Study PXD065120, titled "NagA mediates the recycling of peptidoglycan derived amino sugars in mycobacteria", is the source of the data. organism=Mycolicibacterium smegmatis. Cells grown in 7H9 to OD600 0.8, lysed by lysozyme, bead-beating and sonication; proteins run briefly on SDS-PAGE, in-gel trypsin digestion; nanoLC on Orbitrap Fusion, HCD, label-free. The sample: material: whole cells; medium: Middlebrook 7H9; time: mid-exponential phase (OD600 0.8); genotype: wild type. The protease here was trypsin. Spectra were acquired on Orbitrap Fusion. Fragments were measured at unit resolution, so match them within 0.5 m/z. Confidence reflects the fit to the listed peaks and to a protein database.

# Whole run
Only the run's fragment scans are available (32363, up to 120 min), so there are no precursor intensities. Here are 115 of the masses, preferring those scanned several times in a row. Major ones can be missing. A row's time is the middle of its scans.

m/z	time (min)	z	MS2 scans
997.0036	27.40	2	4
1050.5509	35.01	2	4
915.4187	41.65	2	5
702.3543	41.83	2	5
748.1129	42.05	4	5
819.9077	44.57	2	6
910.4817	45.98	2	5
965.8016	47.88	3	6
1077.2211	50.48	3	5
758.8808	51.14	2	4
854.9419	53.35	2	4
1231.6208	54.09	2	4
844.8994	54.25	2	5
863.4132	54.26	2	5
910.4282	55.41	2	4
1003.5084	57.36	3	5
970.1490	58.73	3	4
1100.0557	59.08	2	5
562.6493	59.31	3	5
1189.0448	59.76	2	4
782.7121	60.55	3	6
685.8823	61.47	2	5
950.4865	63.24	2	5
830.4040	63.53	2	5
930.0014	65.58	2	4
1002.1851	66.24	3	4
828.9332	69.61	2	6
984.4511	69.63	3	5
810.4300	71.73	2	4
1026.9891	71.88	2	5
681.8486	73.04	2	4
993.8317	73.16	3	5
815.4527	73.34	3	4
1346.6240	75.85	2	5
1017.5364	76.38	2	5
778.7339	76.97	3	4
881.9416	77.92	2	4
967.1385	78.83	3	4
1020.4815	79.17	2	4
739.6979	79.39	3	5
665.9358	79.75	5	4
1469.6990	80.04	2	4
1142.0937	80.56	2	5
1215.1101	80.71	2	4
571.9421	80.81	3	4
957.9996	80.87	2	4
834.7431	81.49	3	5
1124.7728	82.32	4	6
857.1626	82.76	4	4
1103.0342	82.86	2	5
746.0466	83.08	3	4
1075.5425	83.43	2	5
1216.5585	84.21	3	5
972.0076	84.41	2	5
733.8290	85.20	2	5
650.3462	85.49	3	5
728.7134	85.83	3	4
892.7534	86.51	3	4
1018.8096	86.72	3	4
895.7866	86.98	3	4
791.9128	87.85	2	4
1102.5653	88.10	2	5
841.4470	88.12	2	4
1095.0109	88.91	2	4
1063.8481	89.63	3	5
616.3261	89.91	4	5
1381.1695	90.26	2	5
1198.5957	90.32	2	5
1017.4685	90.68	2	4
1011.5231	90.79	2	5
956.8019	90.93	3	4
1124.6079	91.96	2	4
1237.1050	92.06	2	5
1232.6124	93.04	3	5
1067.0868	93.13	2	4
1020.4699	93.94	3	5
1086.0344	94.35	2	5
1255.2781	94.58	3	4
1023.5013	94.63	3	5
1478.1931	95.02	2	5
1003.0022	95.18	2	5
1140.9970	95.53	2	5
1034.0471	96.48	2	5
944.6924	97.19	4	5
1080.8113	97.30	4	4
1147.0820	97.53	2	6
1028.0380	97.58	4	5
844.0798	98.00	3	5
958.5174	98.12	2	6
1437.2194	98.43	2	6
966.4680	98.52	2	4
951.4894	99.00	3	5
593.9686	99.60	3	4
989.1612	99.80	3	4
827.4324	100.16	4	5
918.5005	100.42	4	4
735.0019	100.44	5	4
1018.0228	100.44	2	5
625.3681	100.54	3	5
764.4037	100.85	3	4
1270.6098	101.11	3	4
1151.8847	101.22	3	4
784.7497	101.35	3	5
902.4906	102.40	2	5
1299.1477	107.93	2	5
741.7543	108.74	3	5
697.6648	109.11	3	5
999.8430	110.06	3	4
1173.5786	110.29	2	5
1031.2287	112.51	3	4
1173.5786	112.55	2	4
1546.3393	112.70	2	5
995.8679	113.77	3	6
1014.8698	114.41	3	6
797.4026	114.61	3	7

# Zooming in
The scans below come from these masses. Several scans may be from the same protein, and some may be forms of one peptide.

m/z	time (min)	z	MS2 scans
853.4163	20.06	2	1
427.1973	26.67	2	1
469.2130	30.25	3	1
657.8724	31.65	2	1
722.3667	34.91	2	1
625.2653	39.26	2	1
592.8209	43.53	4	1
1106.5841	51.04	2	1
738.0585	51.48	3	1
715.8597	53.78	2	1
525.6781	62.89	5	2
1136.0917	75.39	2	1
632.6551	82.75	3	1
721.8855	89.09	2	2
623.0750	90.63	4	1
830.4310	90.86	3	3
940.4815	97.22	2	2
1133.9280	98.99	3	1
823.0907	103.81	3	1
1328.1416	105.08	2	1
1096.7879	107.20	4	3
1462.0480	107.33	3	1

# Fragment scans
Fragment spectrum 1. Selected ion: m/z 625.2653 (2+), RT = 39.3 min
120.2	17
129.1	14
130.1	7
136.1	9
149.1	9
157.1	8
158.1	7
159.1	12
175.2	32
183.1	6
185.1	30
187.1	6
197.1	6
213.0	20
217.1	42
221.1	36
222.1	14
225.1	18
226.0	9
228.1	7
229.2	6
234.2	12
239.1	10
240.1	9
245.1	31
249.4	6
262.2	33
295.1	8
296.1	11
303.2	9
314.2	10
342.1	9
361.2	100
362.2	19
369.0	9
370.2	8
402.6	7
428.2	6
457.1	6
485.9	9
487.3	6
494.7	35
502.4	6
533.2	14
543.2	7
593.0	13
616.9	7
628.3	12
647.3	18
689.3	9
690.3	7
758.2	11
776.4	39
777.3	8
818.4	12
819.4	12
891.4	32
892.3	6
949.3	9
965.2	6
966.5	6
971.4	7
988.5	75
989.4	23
Top candidate: FNPDENGDWR
Confidence: 99%
Protein: Ferredoxin-dependent glutamate synthase 1 (MSMEG_6459, A0R684)
Fragment ions:
175.2	y(1)
361.2	y(2)
533.2	y(4)
647.3	y(5)
776.4	y(6)
891.4	y(7)
988.5	y(8)
494.7	y(8)++
262.2	b(2)
157.1	y(1)-H2O
971.4	y(8)-NH3
485.9	y(8)-H2O++
245.1	b(2)-NH3
342.1	b(3)-NH3
457.1	b(4)-NH3
234.2	a(2)
689.3	a(6)
159.1	imm W
362.2	y(2) iso1
777.3	y(6) iso1
892.3	y(7) iso1
989.4	y(8) iso1

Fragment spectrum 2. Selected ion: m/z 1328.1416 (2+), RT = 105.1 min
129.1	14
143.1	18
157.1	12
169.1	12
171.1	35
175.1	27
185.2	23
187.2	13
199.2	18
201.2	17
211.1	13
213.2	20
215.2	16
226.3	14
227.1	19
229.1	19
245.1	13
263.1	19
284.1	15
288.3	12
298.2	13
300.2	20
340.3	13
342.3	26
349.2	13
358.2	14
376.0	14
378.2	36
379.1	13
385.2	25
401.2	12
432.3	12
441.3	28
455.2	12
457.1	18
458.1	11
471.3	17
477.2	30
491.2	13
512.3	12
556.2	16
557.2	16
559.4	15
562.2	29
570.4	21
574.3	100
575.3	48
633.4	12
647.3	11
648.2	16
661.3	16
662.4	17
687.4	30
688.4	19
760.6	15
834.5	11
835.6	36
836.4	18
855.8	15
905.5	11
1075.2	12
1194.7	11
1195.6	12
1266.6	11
Top candidate: AVVDFDLPEPGSYATGMAFLPQSSR
Confidence: 99%
Protein: Ferredoxin-dependent glutamate synthase 1 (MSMEG_6459, A0R684)
Fragment ions:
175.1	y(1)
349.2	y(3)
477.2	y(4)
574.3	y(5)
687.4	y(6)
834.5	y(7)
905.5	y(8)
633.4	y(12)++
835.6	y(16)++
171.1	b(2)
385.2	b(4)
647.3	b(6)
157.1	y(1)-H2O
245.1	y(2)-NH3
557.2	y(5)-NH3
143.1	a(2)
575.3	y(5) iso1

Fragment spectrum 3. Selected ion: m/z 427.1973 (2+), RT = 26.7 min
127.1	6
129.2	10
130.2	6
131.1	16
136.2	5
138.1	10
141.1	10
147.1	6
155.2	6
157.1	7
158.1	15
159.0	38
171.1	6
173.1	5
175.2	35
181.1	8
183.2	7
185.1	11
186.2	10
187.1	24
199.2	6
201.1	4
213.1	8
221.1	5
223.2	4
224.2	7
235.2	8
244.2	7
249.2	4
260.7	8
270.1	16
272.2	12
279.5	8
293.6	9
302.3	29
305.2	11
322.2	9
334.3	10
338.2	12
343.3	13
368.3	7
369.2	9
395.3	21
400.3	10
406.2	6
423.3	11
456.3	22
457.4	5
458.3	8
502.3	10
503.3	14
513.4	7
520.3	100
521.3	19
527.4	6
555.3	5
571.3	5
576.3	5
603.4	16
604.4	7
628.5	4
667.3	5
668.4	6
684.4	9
Top candidate: DAM[Oxidation]PTFR
Confidence: 99%
Protein: Ferredoxin-dependent glutamate synthase 1 (MSMEG_6459, A0R684)
Fragment ions:
175.2	y(1)
322.2	y(2)
423.3	y(3)
520.3	y(4)
260.7	y(4)++
667.3	y(5)
187.1	b(2)
305.2	y(2)-NH3
406.2	y(3)-NH3
502.3	y(4)-H2O
503.3	y(4)-NH3
159.0	a(2)
334.3	b(3) or y(5)++
521.3	y(4) iso1

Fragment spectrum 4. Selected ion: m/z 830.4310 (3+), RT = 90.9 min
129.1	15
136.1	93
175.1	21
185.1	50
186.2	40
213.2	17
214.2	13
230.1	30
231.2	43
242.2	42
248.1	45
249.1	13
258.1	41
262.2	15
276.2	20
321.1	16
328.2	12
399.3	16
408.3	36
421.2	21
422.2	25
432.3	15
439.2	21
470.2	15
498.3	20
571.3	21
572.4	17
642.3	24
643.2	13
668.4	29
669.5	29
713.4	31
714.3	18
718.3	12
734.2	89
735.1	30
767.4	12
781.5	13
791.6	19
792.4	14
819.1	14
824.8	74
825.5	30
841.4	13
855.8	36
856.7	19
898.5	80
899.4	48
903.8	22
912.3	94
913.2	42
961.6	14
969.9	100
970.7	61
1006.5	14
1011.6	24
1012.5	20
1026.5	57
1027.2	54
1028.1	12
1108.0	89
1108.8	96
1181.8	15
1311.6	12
Top candidate: QFYLDLQDERLESALGIVHSR
Confidence: 99%
Protein: Ferredoxin-dependent glutamate synthase 1 (MSMEG_6459, A0R684)
Fragment ions:
175.1	y(1)
262.2	y(2)
399.3	y(3)
498.3	y(4)
668.4	y(6)
781.5	y(7)
470.2	y(9)++
669.5	y(12)++
734.2	y(13)++
791.6	y(14)++
855.8	y(15)++
912.3	y(16)++
969.9	y(17)++
1026.5	y(18)++
1108.0	y(19)++
276.2	b(2)
439.2	b(3)
258.1	b(2)-H2O
421.2	b(3)-H2O
422.2	b(3)-NH3
1006.5	b(8)-NH3
248.1	a(2)
824.8	precursor-H2O+++
136.1	imm Y

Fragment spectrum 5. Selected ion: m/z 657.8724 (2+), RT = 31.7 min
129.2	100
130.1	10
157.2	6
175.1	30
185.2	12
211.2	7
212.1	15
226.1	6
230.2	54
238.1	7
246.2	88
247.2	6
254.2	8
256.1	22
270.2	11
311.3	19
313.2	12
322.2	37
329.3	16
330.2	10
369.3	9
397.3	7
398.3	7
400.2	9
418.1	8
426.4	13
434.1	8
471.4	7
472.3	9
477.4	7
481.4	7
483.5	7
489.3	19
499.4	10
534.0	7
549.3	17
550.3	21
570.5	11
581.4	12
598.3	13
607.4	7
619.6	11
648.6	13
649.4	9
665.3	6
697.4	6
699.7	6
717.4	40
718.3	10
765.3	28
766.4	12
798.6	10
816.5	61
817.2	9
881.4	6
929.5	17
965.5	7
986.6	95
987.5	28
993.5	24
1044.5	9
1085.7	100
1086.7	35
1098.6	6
Top candidate: TKVGLVVEAGDAR
Confidence: 99%
Protein: Ferredoxin-dependent glutamate synthase 1 (MSMEG_6459, A0R684)
Fragment ions:
175.1	y(1)
246.2	y(2)
418.1	y(4)
489.3	y(5)
717.4	y(7)
816.5	y(8)
929.5	y(9)
986.6	y(10)
1085.7	y(11)
607.4	y(12)++
230.2	b(2)
329.3	b(3)
499.4	b(5)
697.4	b(7)
157.2	y(1)-H2O
400.2	y(4)-H2O
472.3	y(5)-NH3
212.1	b(2)-H2O
311.3	b(3)-H2O
369.3	b(4)-NH3
481.4	b(5)-H2O
581.4	b(6)-NH3
598.3	b(6) or y(12)-H2O++
718.3	y(7) iso1
987.5	y(10) iso1
1086.7	y(11) iso1

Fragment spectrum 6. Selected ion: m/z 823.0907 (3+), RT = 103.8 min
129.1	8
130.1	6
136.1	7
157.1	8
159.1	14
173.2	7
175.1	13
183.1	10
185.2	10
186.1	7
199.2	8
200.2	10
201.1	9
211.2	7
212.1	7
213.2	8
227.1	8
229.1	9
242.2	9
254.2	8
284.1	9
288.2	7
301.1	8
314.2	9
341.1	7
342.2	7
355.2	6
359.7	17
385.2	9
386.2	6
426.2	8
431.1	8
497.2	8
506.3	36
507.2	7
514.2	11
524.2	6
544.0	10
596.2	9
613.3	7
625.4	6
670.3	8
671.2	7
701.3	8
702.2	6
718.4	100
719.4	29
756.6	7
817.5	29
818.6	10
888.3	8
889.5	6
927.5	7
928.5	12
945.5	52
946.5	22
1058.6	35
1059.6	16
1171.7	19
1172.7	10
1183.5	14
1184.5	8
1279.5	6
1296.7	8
Top candidate: GAQGAEPNTGDGAGILIQVPDAFLR
Confidence: 99%
Protein: Ferredoxin-dependent glutamate synthase 1 (MSMEG_6459, A0R684)
Fragment ions:
175.1	y(1)
288.2	y(2)
506.3	y(4)
254.2	y(4)++
718.4	y(6)
359.7	y(6)++
817.5	y(7)
945.5	y(8)
1058.6	y(9)
1171.7	y(10)
129.1	b(2)
314.2	b(4)
385.2	b(5)
514.2	b(6)
1183.5	b(14)
1296.7	b(15)
157.1	y(1)-H2O
701.3	y(6)-NH3
927.5	y(8)-H2O
928.5	y(8)-NH3
497.2	b(6)-NH3
1279.5	b(15)-NH3
229.1	a(3)
507.2	y(4) iso1
719.4	y(6) iso1
818.6	y(7) iso1
946.5	y(8) iso1
1059.6	y(9) iso1
1172.7	y(10) iso1
1184.5	b(14) iso1

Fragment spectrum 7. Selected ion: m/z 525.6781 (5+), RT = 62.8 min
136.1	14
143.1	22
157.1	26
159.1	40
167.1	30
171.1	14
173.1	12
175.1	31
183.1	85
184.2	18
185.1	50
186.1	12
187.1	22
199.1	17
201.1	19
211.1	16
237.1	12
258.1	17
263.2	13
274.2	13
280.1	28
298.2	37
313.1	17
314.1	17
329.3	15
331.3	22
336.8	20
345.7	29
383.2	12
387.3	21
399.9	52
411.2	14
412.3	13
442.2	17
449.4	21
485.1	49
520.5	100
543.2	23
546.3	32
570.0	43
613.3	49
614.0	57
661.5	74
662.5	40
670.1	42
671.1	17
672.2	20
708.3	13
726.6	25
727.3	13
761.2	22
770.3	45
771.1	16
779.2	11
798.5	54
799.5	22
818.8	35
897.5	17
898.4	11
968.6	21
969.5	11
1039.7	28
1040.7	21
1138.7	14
Top candidate: ESNETM[Oxidation]APIPSLLSVAAVHHHLVR
Confidence: 99%
Protein: Ferredoxin-dependent glutamate synthase 1 (MSMEG_6459, A0R684)
Fragment ions:
175.1	y(1)
274.2	y(2)
387.3	y(3)
661.5	y(5)
798.5	y(6)
399.9	y(6)++
897.5	y(7)
449.4	y(7)++
968.6	y(8)
1039.7	y(9)
520.5	y(9)++
1138.7	y(10)
570.0	y(10)++
613.3	y(11)++
670.1	y(12)++
726.6	y(13)++
770.3	y(14)++
818.8	y(15)++
546.3	y(15)+++
331.3	b(3)
708.3	b(6)
779.2	b(7)
199.1	b(2)-H2O
313.1	b(3)-H2O
442.2	b(4)-H2O
543.2	b(5)-H2O
485.1	y(13)+++ or y(8)++
761.2	b(7)-H2O or y(14)-H2O++
662.5	y(5) iso1
799.5	y(6) iso1
898.4	y(7) iso1
969.5	y(8) iso1
1040.7	y(9) iso1

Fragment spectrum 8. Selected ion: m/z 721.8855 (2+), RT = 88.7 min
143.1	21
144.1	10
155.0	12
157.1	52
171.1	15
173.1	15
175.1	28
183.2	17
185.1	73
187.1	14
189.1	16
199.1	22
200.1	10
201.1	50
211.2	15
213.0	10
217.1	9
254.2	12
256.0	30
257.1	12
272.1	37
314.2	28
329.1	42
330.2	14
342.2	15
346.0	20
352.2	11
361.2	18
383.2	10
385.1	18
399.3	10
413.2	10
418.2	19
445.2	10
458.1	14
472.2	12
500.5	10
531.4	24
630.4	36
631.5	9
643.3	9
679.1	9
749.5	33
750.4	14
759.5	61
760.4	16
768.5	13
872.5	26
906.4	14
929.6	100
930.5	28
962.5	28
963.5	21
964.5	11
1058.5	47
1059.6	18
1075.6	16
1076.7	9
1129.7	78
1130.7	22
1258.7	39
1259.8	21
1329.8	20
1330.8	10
Top candidate: IAEAEGLEVLGWR
Confidence: 99%
Protein: Ferredoxin-dependent glutamate synthase 1 (MSMEG_6459, A0R684)
Fragment ions:
175.1	y(1)
361.2	y(2)
418.2	y(3)
531.4	y(4)
630.4	y(5)
759.5	y(6)
872.5	y(7)
929.6	y(8)
1058.5	y(9)
1129.7	y(10)
1258.7	y(11)
1329.8	y(12)
185.1	b(2)
314.2	b(3)
385.1	b(4)
157.1	a(2) or y(1)-H2O
631.5	y(5) iso1
760.4	y(6) iso1
930.5	y(8) iso1
1059.6	y(9) iso1
1130.7	y(10) iso1
1259.8	y(11) iso1
1330.8	y(12) iso1

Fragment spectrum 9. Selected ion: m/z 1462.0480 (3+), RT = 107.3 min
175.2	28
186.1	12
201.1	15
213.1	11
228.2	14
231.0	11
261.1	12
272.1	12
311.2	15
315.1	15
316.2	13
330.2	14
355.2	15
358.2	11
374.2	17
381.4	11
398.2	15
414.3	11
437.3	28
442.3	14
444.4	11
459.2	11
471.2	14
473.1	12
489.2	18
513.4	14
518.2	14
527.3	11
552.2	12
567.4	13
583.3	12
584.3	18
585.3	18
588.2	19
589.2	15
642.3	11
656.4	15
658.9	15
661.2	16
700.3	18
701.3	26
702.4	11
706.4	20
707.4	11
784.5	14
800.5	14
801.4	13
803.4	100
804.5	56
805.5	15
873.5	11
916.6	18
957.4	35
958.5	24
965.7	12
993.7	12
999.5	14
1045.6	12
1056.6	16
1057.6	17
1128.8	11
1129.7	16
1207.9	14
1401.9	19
Top candidate: IVDDEEVKAELAAAEPYQEWLEQGLFHLDELPPGDYVR
Confidence: 90%
Protein: Ferredoxin-dependent glutamate synthase 1 (MSMEG_6459, A0R684)
Fragment ions:
175.2	y(1)
437.3	y(3)
552.2	y(4)
706.4	y(6)
803.4	y(7)
916.6	y(8)
1045.6	y(9)
213.1	b(2)
701.3	b(6)
800.5	b(7)
999.5	b(9)
702.4	b(6) iso1
707.4	y(6) iso1
804.5	y(7) iso1

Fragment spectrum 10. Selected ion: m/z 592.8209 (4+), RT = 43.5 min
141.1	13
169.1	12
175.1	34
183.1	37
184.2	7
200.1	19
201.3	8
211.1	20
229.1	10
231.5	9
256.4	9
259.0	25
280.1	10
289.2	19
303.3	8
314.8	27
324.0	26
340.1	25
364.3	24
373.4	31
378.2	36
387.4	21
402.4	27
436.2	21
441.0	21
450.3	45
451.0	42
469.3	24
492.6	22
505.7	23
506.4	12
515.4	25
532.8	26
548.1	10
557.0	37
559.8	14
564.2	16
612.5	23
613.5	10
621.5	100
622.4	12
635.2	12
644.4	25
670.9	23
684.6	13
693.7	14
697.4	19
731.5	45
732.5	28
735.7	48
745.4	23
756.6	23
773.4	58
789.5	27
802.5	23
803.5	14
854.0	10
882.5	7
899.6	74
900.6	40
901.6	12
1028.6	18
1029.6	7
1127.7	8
Top candidate: EGHRPPVPIEEVEPASEIVKR
Confidence: 99%
Protein: Ferredoxin-dependent glutamate synthase 1 (MSMEG_6459, A0R684)
Fragment ions:
175.1	y(1)
303.3	y(2)
402.4	y(3)
515.4	y(4)
644.4	y(5)
731.5	y(6)
802.5	y(7)
899.6	y(8)
450.3	y(8)++
1028.6	y(9)
1127.7	y(10)
693.7	y(12)++
289.2	b(5)++
773.4	b(7)
387.4	b(7)++
492.6	b(9)++
557.0	b(10)++
621.5	b(11)++
670.9	b(12)++
735.7	b(13)++
882.5	y(8)-NH3
684.6	y(12)-H2O++
789.5	y(14)-H2O++
169.1	b(2)-H2O
612.5	b(11)-H2O++
854.0	b(16)-H2O++
803.5	y(7) iso1
900.6	y(8) iso1
1029.6	y(9) iso1

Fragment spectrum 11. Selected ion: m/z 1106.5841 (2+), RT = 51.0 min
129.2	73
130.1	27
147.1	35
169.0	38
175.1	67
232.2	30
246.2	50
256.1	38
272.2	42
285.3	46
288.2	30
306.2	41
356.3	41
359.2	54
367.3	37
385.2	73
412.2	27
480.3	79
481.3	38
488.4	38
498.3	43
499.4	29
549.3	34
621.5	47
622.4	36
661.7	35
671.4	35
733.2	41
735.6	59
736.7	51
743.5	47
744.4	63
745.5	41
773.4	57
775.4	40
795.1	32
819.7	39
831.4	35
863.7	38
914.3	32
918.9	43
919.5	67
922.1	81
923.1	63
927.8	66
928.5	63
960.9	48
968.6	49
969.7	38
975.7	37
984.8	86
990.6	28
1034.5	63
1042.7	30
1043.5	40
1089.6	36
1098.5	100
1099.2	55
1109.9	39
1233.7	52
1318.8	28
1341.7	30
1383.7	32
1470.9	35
Against scan 10, this peptide measures about 156.10 Da lighter. Shared peaks include that scan's b(7). Shifted by that mass: that scan's y(2) to 147.1 (y(1) here), y(3) to 246.2 (y(2) here), y(4) to 359.2 (y(3) here), y(5) to 488.4 (y(4) here), y(8) to 743.5 (y(7) here).
Top candidate: EGHRPPVPIEEVEPASEIVK
Confidence: 99%
Protein: Ferredoxin-dependent glutamate synthase 1 (MSMEG_6459, A0R684)
Fragment ions:
147.1	y(1)
246.2	y(2)
359.2	y(3)
488.4	y(4)
743.5	y(7)
480.3	b(4)
773.4	b(7)
129.2	y(1)-H2O
306.2	b(3)-H2O

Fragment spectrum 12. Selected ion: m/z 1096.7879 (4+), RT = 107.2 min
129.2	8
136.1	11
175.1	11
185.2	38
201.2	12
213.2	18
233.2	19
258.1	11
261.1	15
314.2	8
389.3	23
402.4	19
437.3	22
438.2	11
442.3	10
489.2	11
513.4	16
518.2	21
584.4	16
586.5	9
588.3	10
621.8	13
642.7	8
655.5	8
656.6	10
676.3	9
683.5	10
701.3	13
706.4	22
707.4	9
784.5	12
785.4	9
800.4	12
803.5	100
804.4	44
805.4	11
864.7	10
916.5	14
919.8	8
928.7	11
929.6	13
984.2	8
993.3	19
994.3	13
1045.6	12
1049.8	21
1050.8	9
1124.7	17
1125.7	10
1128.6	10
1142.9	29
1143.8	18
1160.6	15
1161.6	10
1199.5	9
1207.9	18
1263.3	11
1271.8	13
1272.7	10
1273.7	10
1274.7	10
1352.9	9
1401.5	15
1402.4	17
Same neutral mass as scan 9, at another charge and at about the same time. Recurring here: that scan's b(6), b(7), y(1), y(3), y(6), y(7), y(8) and y(9).
Top candidate: IVDDEEVKAELAAAEPYQEWLEQGLFHLDELPPGDYVR
Confidence: 99%
Protein: Ferredoxin-dependent glutamate synthase 1 (MSMEG_6459, A0R684)
Fragment ions:
175.1	y(1)
437.3	y(3)
706.4	y(6)
803.5	y(7)
402.4	y(7)++
916.5	y(8)
1045.6	y(9)
1160.6	y(10)
1273.7	y(11)
864.7	y(15)++
993.3	y(17)++
1142.9	y(19)++
1352.9	y(22)++
1401.5	y(23)++
213.2	b(2)
701.3	b(6)
800.4	b(7)
1128.6	b(10)
185.2	a(2)
136.1	imm Y
707.4	y(6) iso1
804.4	y(7) iso1
1161.6	y(10) iso1
1274.7	y(11) iso1

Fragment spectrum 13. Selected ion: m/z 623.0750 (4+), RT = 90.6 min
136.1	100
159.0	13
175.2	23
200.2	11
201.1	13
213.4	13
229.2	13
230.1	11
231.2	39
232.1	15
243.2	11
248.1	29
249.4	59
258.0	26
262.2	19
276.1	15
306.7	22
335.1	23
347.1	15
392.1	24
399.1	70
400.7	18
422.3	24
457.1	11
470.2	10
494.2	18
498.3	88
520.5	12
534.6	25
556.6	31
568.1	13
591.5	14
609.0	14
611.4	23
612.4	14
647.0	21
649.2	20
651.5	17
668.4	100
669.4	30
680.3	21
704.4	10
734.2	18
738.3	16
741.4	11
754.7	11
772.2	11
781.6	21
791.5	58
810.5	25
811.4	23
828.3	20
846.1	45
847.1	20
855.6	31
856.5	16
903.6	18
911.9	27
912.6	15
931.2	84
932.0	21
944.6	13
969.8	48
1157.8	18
The same neutral mass as scan 4, in a different charge state and at about the same time. Shared peaks include scan 4's y(3), y(4), y(6), y(7), y(13)++, y(14)++, y(15)++ and y(17)++.
Top candidate: QFYLDLQDERLESALGIVHSR
Confidence: 99%
Protein: Ferredoxin-dependent glutamate synthase 1 (MSMEG_6459, A0R684)
Fragment ions:
175.2	y(1)
262.2	y(2)
399.1	y(3)
200.2	y(3)++
498.3	y(4)
611.4	y(5)
668.4	y(6)
781.6	y(7)
591.5	y(11)++
734.2	y(13)++
791.5	y(14)++
855.6	y(15)++
969.8	y(17)++
276.1	b(2)
422.3	b(3)-NH3
810.5	b(13)-H2O++
846.1	b(14)-H2O++
931.2	b(16)-H2O++
248.1	a(2)
911.9	y(16)++ or b(15)++
136.1	imm Y

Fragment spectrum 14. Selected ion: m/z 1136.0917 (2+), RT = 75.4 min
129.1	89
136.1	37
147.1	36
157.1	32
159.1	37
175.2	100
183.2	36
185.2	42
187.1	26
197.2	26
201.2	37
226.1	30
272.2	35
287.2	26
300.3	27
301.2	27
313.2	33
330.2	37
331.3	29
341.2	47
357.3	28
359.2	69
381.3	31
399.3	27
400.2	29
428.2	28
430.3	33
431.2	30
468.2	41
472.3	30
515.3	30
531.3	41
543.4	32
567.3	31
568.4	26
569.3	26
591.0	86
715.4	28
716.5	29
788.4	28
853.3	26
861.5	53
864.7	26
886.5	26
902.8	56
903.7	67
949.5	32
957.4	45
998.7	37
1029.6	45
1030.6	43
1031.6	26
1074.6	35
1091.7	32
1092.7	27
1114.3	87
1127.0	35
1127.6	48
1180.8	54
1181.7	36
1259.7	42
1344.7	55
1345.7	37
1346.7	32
Top candidate: TGAEALGSMGTDTPIAVLSARPR
Confidence: 90%
Protein: Ferredoxin-dependent glutamate synthase 1 (MSMEG_6459, A0R684)
Fragment ions:
175.2	y(1)
272.2	y(2)
428.2	y(3)
1180.8	y(11)
591.0	y(11)++
957.4	y(19)++
159.1	b(2)
359.2	b(4)
430.3	b(5)
543.4	b(6)
1091.7	b(12)
157.1	y(1)-H2O
341.2	b(4)-H2O
1127.0	precursor-H2O++
1092.7	b(12) iso1
1181.7	y(11) iso1

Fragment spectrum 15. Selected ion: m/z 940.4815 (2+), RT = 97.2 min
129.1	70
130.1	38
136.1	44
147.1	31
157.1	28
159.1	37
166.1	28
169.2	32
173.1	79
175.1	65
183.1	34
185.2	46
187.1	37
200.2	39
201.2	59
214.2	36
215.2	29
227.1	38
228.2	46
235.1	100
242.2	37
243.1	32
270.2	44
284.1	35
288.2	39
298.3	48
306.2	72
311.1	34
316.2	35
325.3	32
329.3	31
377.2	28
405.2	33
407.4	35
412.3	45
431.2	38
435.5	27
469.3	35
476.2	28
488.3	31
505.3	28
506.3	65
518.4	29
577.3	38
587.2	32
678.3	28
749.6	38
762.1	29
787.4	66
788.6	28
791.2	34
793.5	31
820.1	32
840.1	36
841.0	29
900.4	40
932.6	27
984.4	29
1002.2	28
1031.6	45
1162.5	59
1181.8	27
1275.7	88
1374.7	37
Top candidate: SLPHAVLMMIPEAWER
Confidence: 99%
Protein: Ferredoxin-dependent glutamate synthase 1 (MSMEG_6459, A0R684)
Fragment ions:
175.1	y(1)
787.4	y(6)
900.4	y(7)
1031.6	y(8)
1162.5	y(9)
1275.7	y(10)
1374.7	y(11)
201.2	b(2)
298.3	b(3)
435.5	b(4)
506.3	b(5)
157.1	y(1)-H2O
173.1	a(2)
270.2	a(3)
159.1	imm W

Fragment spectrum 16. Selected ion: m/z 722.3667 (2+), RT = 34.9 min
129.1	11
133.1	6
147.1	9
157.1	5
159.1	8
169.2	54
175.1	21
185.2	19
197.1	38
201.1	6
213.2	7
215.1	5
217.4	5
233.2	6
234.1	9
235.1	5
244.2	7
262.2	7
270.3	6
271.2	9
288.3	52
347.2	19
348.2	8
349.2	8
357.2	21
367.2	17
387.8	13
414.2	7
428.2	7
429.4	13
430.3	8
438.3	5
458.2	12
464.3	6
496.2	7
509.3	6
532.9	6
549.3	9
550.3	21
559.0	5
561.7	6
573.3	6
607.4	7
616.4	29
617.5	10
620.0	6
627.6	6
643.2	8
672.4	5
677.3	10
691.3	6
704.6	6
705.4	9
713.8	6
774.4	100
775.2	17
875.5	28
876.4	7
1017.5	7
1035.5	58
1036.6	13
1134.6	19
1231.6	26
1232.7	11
Top candidate: IVPVC[Carbamidomethyl]TPGASDTAR
Confidence: 99%
Protein: Ferredoxin-dependent glutamate synthase 1 (MSMEG_6459, A0R684)
Fragment ions:
175.1	y(1)
347.2	y(3)
549.3	y(5)
677.3	y(7)
774.4	y(8)
387.8	y(8)++
875.5	y(9)
438.3	y(9)++
1035.5	y(10)
1134.6	y(11)
1231.6	y(12)
616.4	y(12)++
213.2	b(2)
157.1	y(1)-H2O
429.4	y(9)-H2O++
1017.5	y(10)-H2O
185.2	a(2)
775.2	y(8) iso1
876.4	y(9) iso1
1036.6	y(10) iso1
1232.7	y(12) iso1

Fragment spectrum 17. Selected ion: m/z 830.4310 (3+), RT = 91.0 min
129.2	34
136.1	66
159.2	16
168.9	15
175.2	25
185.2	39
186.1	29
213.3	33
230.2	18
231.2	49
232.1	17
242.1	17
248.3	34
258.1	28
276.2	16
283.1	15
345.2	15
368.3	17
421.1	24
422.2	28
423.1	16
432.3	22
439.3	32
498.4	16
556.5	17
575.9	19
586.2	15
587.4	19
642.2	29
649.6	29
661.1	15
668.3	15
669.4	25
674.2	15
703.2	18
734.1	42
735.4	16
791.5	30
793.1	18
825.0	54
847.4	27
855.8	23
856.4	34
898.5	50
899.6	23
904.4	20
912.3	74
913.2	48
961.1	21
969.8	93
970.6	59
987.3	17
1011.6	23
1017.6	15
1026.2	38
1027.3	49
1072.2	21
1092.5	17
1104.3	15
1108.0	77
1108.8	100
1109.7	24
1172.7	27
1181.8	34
The same precursor as scan 4 and at about the same time. Shared peaks include that scan's y(12)++, y(13)++, y(14)++, y(15)++, y(16)++, y(17)++, y(18)++ and y(19)++.
Top candidate: QFYLDLQDERLESALGIVHSR
Confidence: 99%
Protein: Ferredoxin-dependent glutamate synthase 1 (MSMEG_6459, A0R684)
Fragment ions:
175.2	y(1)
498.4	y(4)
668.3	y(6)
669.4	y(12)++
734.1	y(13)++
791.5	y(14)++
855.8	y(15)++
912.3	y(16)++
969.8	y(17)++
1026.2	y(18)++
1108.0	y(19)++
276.2	b(2)
439.3	b(3)
258.1	b(2)-H2O
422.2	b(3)-NH3
248.3	a(2)
136.1	imm Y

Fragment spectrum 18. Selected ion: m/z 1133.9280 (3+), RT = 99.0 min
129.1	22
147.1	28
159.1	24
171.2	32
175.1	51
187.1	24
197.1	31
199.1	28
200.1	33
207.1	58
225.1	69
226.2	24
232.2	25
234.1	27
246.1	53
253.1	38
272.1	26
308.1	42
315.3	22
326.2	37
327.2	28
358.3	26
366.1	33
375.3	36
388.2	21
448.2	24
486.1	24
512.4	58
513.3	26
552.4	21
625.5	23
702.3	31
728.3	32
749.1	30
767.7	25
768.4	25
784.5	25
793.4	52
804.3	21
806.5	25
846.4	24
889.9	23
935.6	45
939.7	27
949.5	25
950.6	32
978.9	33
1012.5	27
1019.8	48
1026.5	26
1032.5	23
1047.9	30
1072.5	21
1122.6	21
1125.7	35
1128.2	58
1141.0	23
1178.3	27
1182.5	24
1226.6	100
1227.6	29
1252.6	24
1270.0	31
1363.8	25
Top candidate: HSTPGVGLISPPPHHDIYSIEDLAQLIHDLK
Confidence: 90%
Protein: Ferredoxin-dependent glutamate synthase 1 (MSMEG_6459, A0R684)
Fragment ions:
147.1	y(1)
375.3	y(3)
512.4	y(4)
625.5	y(5)
1012.5	y(17)++
1270.0	y(22)++
225.1	b(2)
326.2	b(3)
949.5	b(10)
784.5	b(22)+++
1047.9	b(29)+++
129.1	y(1)-H2O
358.3	y(3)-NH3
1125.7	b(12)-H2O
749.1	b(15)-H2O++
806.5	b(16)-H2O++
197.1	a(2)
1128.2	precursor-H2O+++
513.3	y(4) iso1

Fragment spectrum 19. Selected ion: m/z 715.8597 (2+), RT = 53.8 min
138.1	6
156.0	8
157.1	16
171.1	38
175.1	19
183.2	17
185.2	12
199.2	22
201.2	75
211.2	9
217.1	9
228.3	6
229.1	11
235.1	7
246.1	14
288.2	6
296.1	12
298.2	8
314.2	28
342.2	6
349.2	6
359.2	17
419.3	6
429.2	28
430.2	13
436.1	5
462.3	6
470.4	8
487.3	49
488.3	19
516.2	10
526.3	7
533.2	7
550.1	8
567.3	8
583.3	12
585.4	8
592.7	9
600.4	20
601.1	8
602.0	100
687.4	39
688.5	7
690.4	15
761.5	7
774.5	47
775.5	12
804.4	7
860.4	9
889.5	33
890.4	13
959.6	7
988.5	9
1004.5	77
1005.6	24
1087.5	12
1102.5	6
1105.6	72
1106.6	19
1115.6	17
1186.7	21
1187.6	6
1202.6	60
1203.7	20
Top candidate: EVPTDDSSLGALAR
Confidence: 99%
Protein: Ferredoxin-dependent glutamate synthase 1 (MSMEG_6459, A0R684)
Fragment ions:
175.1	y(1)
246.1	y(2)
359.2	y(3)
487.3	y(5)
600.4	y(6)
687.4	y(7)
774.5	y(8)
889.5	y(9)
1004.5	y(10)
1105.6	y(11)
1202.6	y(12)
602.0	y(12)++
229.1	b(2)
157.1	y(1)-H2O
228.3	y(2)-H2O
342.2	y(3)-NH3
470.4	y(5)-NH3
583.3	y(6)-NH3
1087.5	y(11)-H2O
211.2	b(2)-H2O
201.2	a(2)
298.2	a(3)
488.3	y(5) iso1
688.5	y(7) iso1
775.5	y(8) iso1
890.4	y(9) iso1
1005.6	y(10) iso1
1106.6	y(11) iso1
1203.7	y(12) iso1

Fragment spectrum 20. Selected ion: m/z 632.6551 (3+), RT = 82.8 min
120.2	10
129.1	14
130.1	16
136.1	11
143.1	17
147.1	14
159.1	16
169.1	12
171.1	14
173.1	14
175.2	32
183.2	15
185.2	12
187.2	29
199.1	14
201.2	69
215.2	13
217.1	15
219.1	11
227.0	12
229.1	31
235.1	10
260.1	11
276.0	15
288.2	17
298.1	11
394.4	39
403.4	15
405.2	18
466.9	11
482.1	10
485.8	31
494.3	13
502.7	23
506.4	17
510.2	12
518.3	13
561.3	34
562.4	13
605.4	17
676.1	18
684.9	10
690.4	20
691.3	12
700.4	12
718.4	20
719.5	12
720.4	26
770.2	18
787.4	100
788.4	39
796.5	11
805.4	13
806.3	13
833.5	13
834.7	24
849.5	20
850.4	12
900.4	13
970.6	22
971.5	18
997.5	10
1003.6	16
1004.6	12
Compared with scan 15, this peptide measures about 16.00 Da heavier. Shared peaks include that scan's b(2), b(5), y(1), y(6) and y(7).
Top candidate: SLPHAVLMM[Oxidation]IPEAWER
Confidence: 90%
Alternative assignments: SLPHAVLM[Oxidation]MIPEAWER (prob. 10%)
Too few site-determining ions to place the modification firmly.
Protein: Ferredoxin-dependent glutamate synthase 1 (MSMEG_6459, A0R684)
Fragment ions (best match):
175.2	y(1)
561.3	y(4)
690.4	y(5)
787.4	y(6)
394.4	y(6)++
900.4	y(7)
201.2	b(2)
506.4	b(5)
605.4	b(6)
849.5	b(8)
183.2	b(2)-H2O
700.4	b(7)-H2O
159.1	imm W
562.4	y(4) iso1
691.3	y(5) iso1
788.4	y(6) iso1
850.4	b(8) iso1

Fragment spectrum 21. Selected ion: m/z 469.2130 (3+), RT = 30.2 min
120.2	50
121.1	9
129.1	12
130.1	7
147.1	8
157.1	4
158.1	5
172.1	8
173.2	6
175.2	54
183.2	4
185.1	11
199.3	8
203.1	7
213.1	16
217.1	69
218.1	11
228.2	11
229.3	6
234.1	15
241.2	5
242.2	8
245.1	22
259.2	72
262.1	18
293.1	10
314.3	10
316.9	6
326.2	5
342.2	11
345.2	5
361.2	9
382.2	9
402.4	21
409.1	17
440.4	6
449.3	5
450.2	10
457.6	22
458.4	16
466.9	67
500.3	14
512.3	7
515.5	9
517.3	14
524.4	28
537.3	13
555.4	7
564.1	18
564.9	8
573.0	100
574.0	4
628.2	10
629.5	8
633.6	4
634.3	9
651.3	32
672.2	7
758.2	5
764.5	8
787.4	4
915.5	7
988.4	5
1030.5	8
Compared with scan 1, the neutral mass is about 156.10 Da heavier. Recurring here: scan 1's b(2) and y(1). Shifted by that mass, divided by the ion's charge: scan 1's y(2) to 517.3 (y(3) here), y(8)++ to 573.0 (y(9)++ here).
Top candidate: FNPDENGDWRR
Confidence: 99%
Protein: Ferredoxin-dependent glutamate synthase 1 (MSMEG_6459, A0R684)
Fragment ions:
175.2	y(1)
517.3	y(3)
259.2	y(3)++
316.9	y(4)++
345.2	y(5)++
402.4	y(6)++
466.9	y(7)++
524.4	y(8)++
573.0	y(9)++
382.2	y(9)+++
262.1	b(2)
157.1	y(1)-H2O
158.1	y(1)-NH3
500.3	y(3)-NH3
915.5	y(7)-NH3
1030.5	y(8)-NH3
245.1	b(2)-NH3
342.2	b(3)-NH3
293.1	b(5)-H2O++
234.1	a(2)
120.2	imm F

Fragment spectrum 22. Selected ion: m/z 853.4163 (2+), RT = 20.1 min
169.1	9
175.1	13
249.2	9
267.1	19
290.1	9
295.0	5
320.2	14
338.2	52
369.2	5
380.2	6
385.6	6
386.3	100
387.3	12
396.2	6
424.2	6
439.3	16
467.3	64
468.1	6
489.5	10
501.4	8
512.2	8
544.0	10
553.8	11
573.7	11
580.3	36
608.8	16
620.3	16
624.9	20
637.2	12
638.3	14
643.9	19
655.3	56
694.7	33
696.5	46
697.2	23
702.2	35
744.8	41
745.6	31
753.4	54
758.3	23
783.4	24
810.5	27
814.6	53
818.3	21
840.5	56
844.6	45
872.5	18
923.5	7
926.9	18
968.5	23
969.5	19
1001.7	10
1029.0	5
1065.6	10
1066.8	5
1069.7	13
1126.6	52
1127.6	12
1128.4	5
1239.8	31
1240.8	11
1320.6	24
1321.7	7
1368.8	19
Top candidate: AEHELGTKGPGQDGPGR
Confidence: 99%
Protein: Ferredoxin-dependent glutamate synthase 1 (MSMEG_6459, A0R684)
Fragment ions:
175.1	y(1)
386.3	y(4)
501.4	y(5)
783.4	y(8)
840.5	y(9)
968.5	y(10)
1069.7	y(11)
1126.6	y(12)
1239.8	y(13)
1368.8	y(14)
753.4	y(15)++
338.2	b(3)
467.3	b(4)
580.3	b(5)
923.5	b(9)
1320.6	b(13)
369.2	y(4)-NH3
320.2	b(3)-H2O
439.3	a(4)
620.3	y(13)++ or b(6)-NH3
844.6	precursor-H2O++
387.3	y(4) iso1
468.1	b(4) iso1
1127.6	y(12) iso1
1240.8	y(13) iso1
1321.7	b(13) iso1

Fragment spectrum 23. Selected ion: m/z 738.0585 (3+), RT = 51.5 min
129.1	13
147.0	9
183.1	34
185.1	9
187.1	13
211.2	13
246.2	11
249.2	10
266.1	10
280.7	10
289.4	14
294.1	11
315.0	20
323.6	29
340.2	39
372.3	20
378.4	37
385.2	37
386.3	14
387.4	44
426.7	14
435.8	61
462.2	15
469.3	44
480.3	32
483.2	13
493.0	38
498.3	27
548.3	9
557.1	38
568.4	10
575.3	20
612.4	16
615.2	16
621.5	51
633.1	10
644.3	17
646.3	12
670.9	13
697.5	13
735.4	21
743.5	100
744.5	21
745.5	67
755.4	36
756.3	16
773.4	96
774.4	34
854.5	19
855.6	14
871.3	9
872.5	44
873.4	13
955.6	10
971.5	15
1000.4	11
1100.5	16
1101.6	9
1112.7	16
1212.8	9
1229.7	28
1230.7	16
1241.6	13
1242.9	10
The same neutral mass as scan 11, in a different charge state and at about the same time. The peaks in common include scan 11's b(4), b(7), y(1), y(2) and y(7).
Top candidate: EGHRPPVPIEEVEPASEIVK
Confidence: 99%
Protein: Ferredoxin-dependent glutamate synthase 1 (MSMEG_6459, A0R684)
Fragment ions:
147.0	y(1)
246.2	y(2)
575.3	y(5)
646.3	y(6)
743.5	y(7)
372.3	y(7)++
872.5	y(8)
971.5	y(9)
1100.5	y(10)
1229.7	y(11)
187.1	b(2)
480.3	b(4)
289.4	b(5)++
773.4	b(7)
387.4	b(7)++
435.8	b(8)++
1112.7	b(10)
557.1	b(10)++
1241.6	b(11)
621.5	b(11)++
670.9	b(12)++
735.4	b(13)++
129.1	y(1)-H2O
462.2	b(4)-H2O
755.4	b(7)-H2O
612.4	b(11)-H2O++
745.5	a(7)
955.6	a(9)
744.5	y(7) iso1
756.3	b(7)-H2O iso1
774.4	b(7) iso1
873.4	y(8) iso1
1101.6	y(10) iso1
1230.7	y(11) iso1

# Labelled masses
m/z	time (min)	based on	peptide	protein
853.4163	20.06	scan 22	AEHELGTKGPGQDGPGR	Ferredoxin-dependent glutamate synthase 1 (A0R684)
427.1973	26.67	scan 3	DAM[Oxidation]PTFR	Ferredoxin-dependent glutamate synthase 1 (A0R684)
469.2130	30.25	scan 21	FNPDENGDWRR	Ferredoxin-dependent glutamate synthase 1 (A0R684)
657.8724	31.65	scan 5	TKVGLVVEAGDAR	Ferredoxin-dependent glutamate synthase 1 (A0R684)
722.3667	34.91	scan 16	IVPVC[Carbamidomethyl]TPGASDTAR	Ferredoxin-dependent glutamate synthase 1 (A0R684)
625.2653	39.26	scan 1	FNPDENGDWR	Ferredoxin-dependent glutamate synthase 1 (A0R684)
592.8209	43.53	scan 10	EGHRPPVPIEEVEPASEIVKR	Ferredoxin-dependent glutamate synthase 1 (A0R684)
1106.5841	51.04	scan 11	EGHRPPVPIEEVEPASEIVK	Ferredoxin-dependent glutamate synthase 1 (A0R684)
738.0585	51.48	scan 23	EGHRPPVPIEEVEPASEIVK	Ferredoxin-dependent glutamate synthase 1 (A0R684)
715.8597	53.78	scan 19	EVPTDDSSLGALAR	Ferredoxin-dependent glutamate synthase 1 (A0R684)
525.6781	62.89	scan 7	ESNETM[Oxidation]APIPSLLSVAAVHHHLVR	Ferredoxin-dependent glutamate synthase 1 (A0R684)
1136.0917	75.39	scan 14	TGAEALGSMGTDTPIAVLSARPR	Ferredoxin-dependent glutamate synthase 1 (A0R684)
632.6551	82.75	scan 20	SLPHAVLMM[Oxidation]IPEAWER (site uncertain)	Ferredoxin-dependent glutamate synthase 1 (A0R684)
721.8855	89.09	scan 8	IAEAEGLEVLGWR	Ferredoxin-dependent glutamate synthase 1 (A0R684)
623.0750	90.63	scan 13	QFYLDLQDERLESALGIVHSR	Ferredoxin-dependent glutamate synthase 1 (A0R684)
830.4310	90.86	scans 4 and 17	QFYLDLQDERLESALGIVHSR	Ferredoxin-dependent glutamate synthase 1 (A0R684)
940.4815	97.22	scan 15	SLPHAVLMMIPEAWER	Ferredoxin-dependent glutamate synthase 1 (A0R684)
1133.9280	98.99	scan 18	HSTPGVGLISPPPHHDIYSIEDLAQLIHDLK	Ferredoxin-dependent glutamate synthase 1 (A0R684)
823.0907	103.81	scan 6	GAQGAEPNTGDGAGILIQVPDAFLR	Ferredoxin-dependent glutamate synthase 1 (A0R684)
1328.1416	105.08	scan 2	AVVDFDLPEPGSYATGMAFLPQSSR	Ferredoxin-dependent glutamate synthase 1 (A0R684)
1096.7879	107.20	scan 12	IVDDEEVKAELAAAEPYQEWLEQGLFHLDELPPGDYVR	Ferredoxin-dependent glutamate synthase 1 (A0R684)
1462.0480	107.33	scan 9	IVDDEEVKAELAAAEPYQEWLEQGLFHLDELPPGDYVR	Ferredoxin-dependent glutamate synthase 1 (A0R684)

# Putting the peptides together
- Scans 1, 2, 3, 4, 5, 6, 7, 8, 9, 10, 11, 12, 13, 14, 15, 16, 17, 18, 19, 20, 21, 22 and 23: 18 peptides of Ferredoxin-dependent glutamate synthase 1 (MSMEG_6459, A0R684). These scans cover residues 62-111, 123-156, 179-195, 221-241, 295-308, 322-337, 432-469, 499-521, 648-671, 676-688, 878-898, 940-950 and 1004-1034 of its 1542 residues.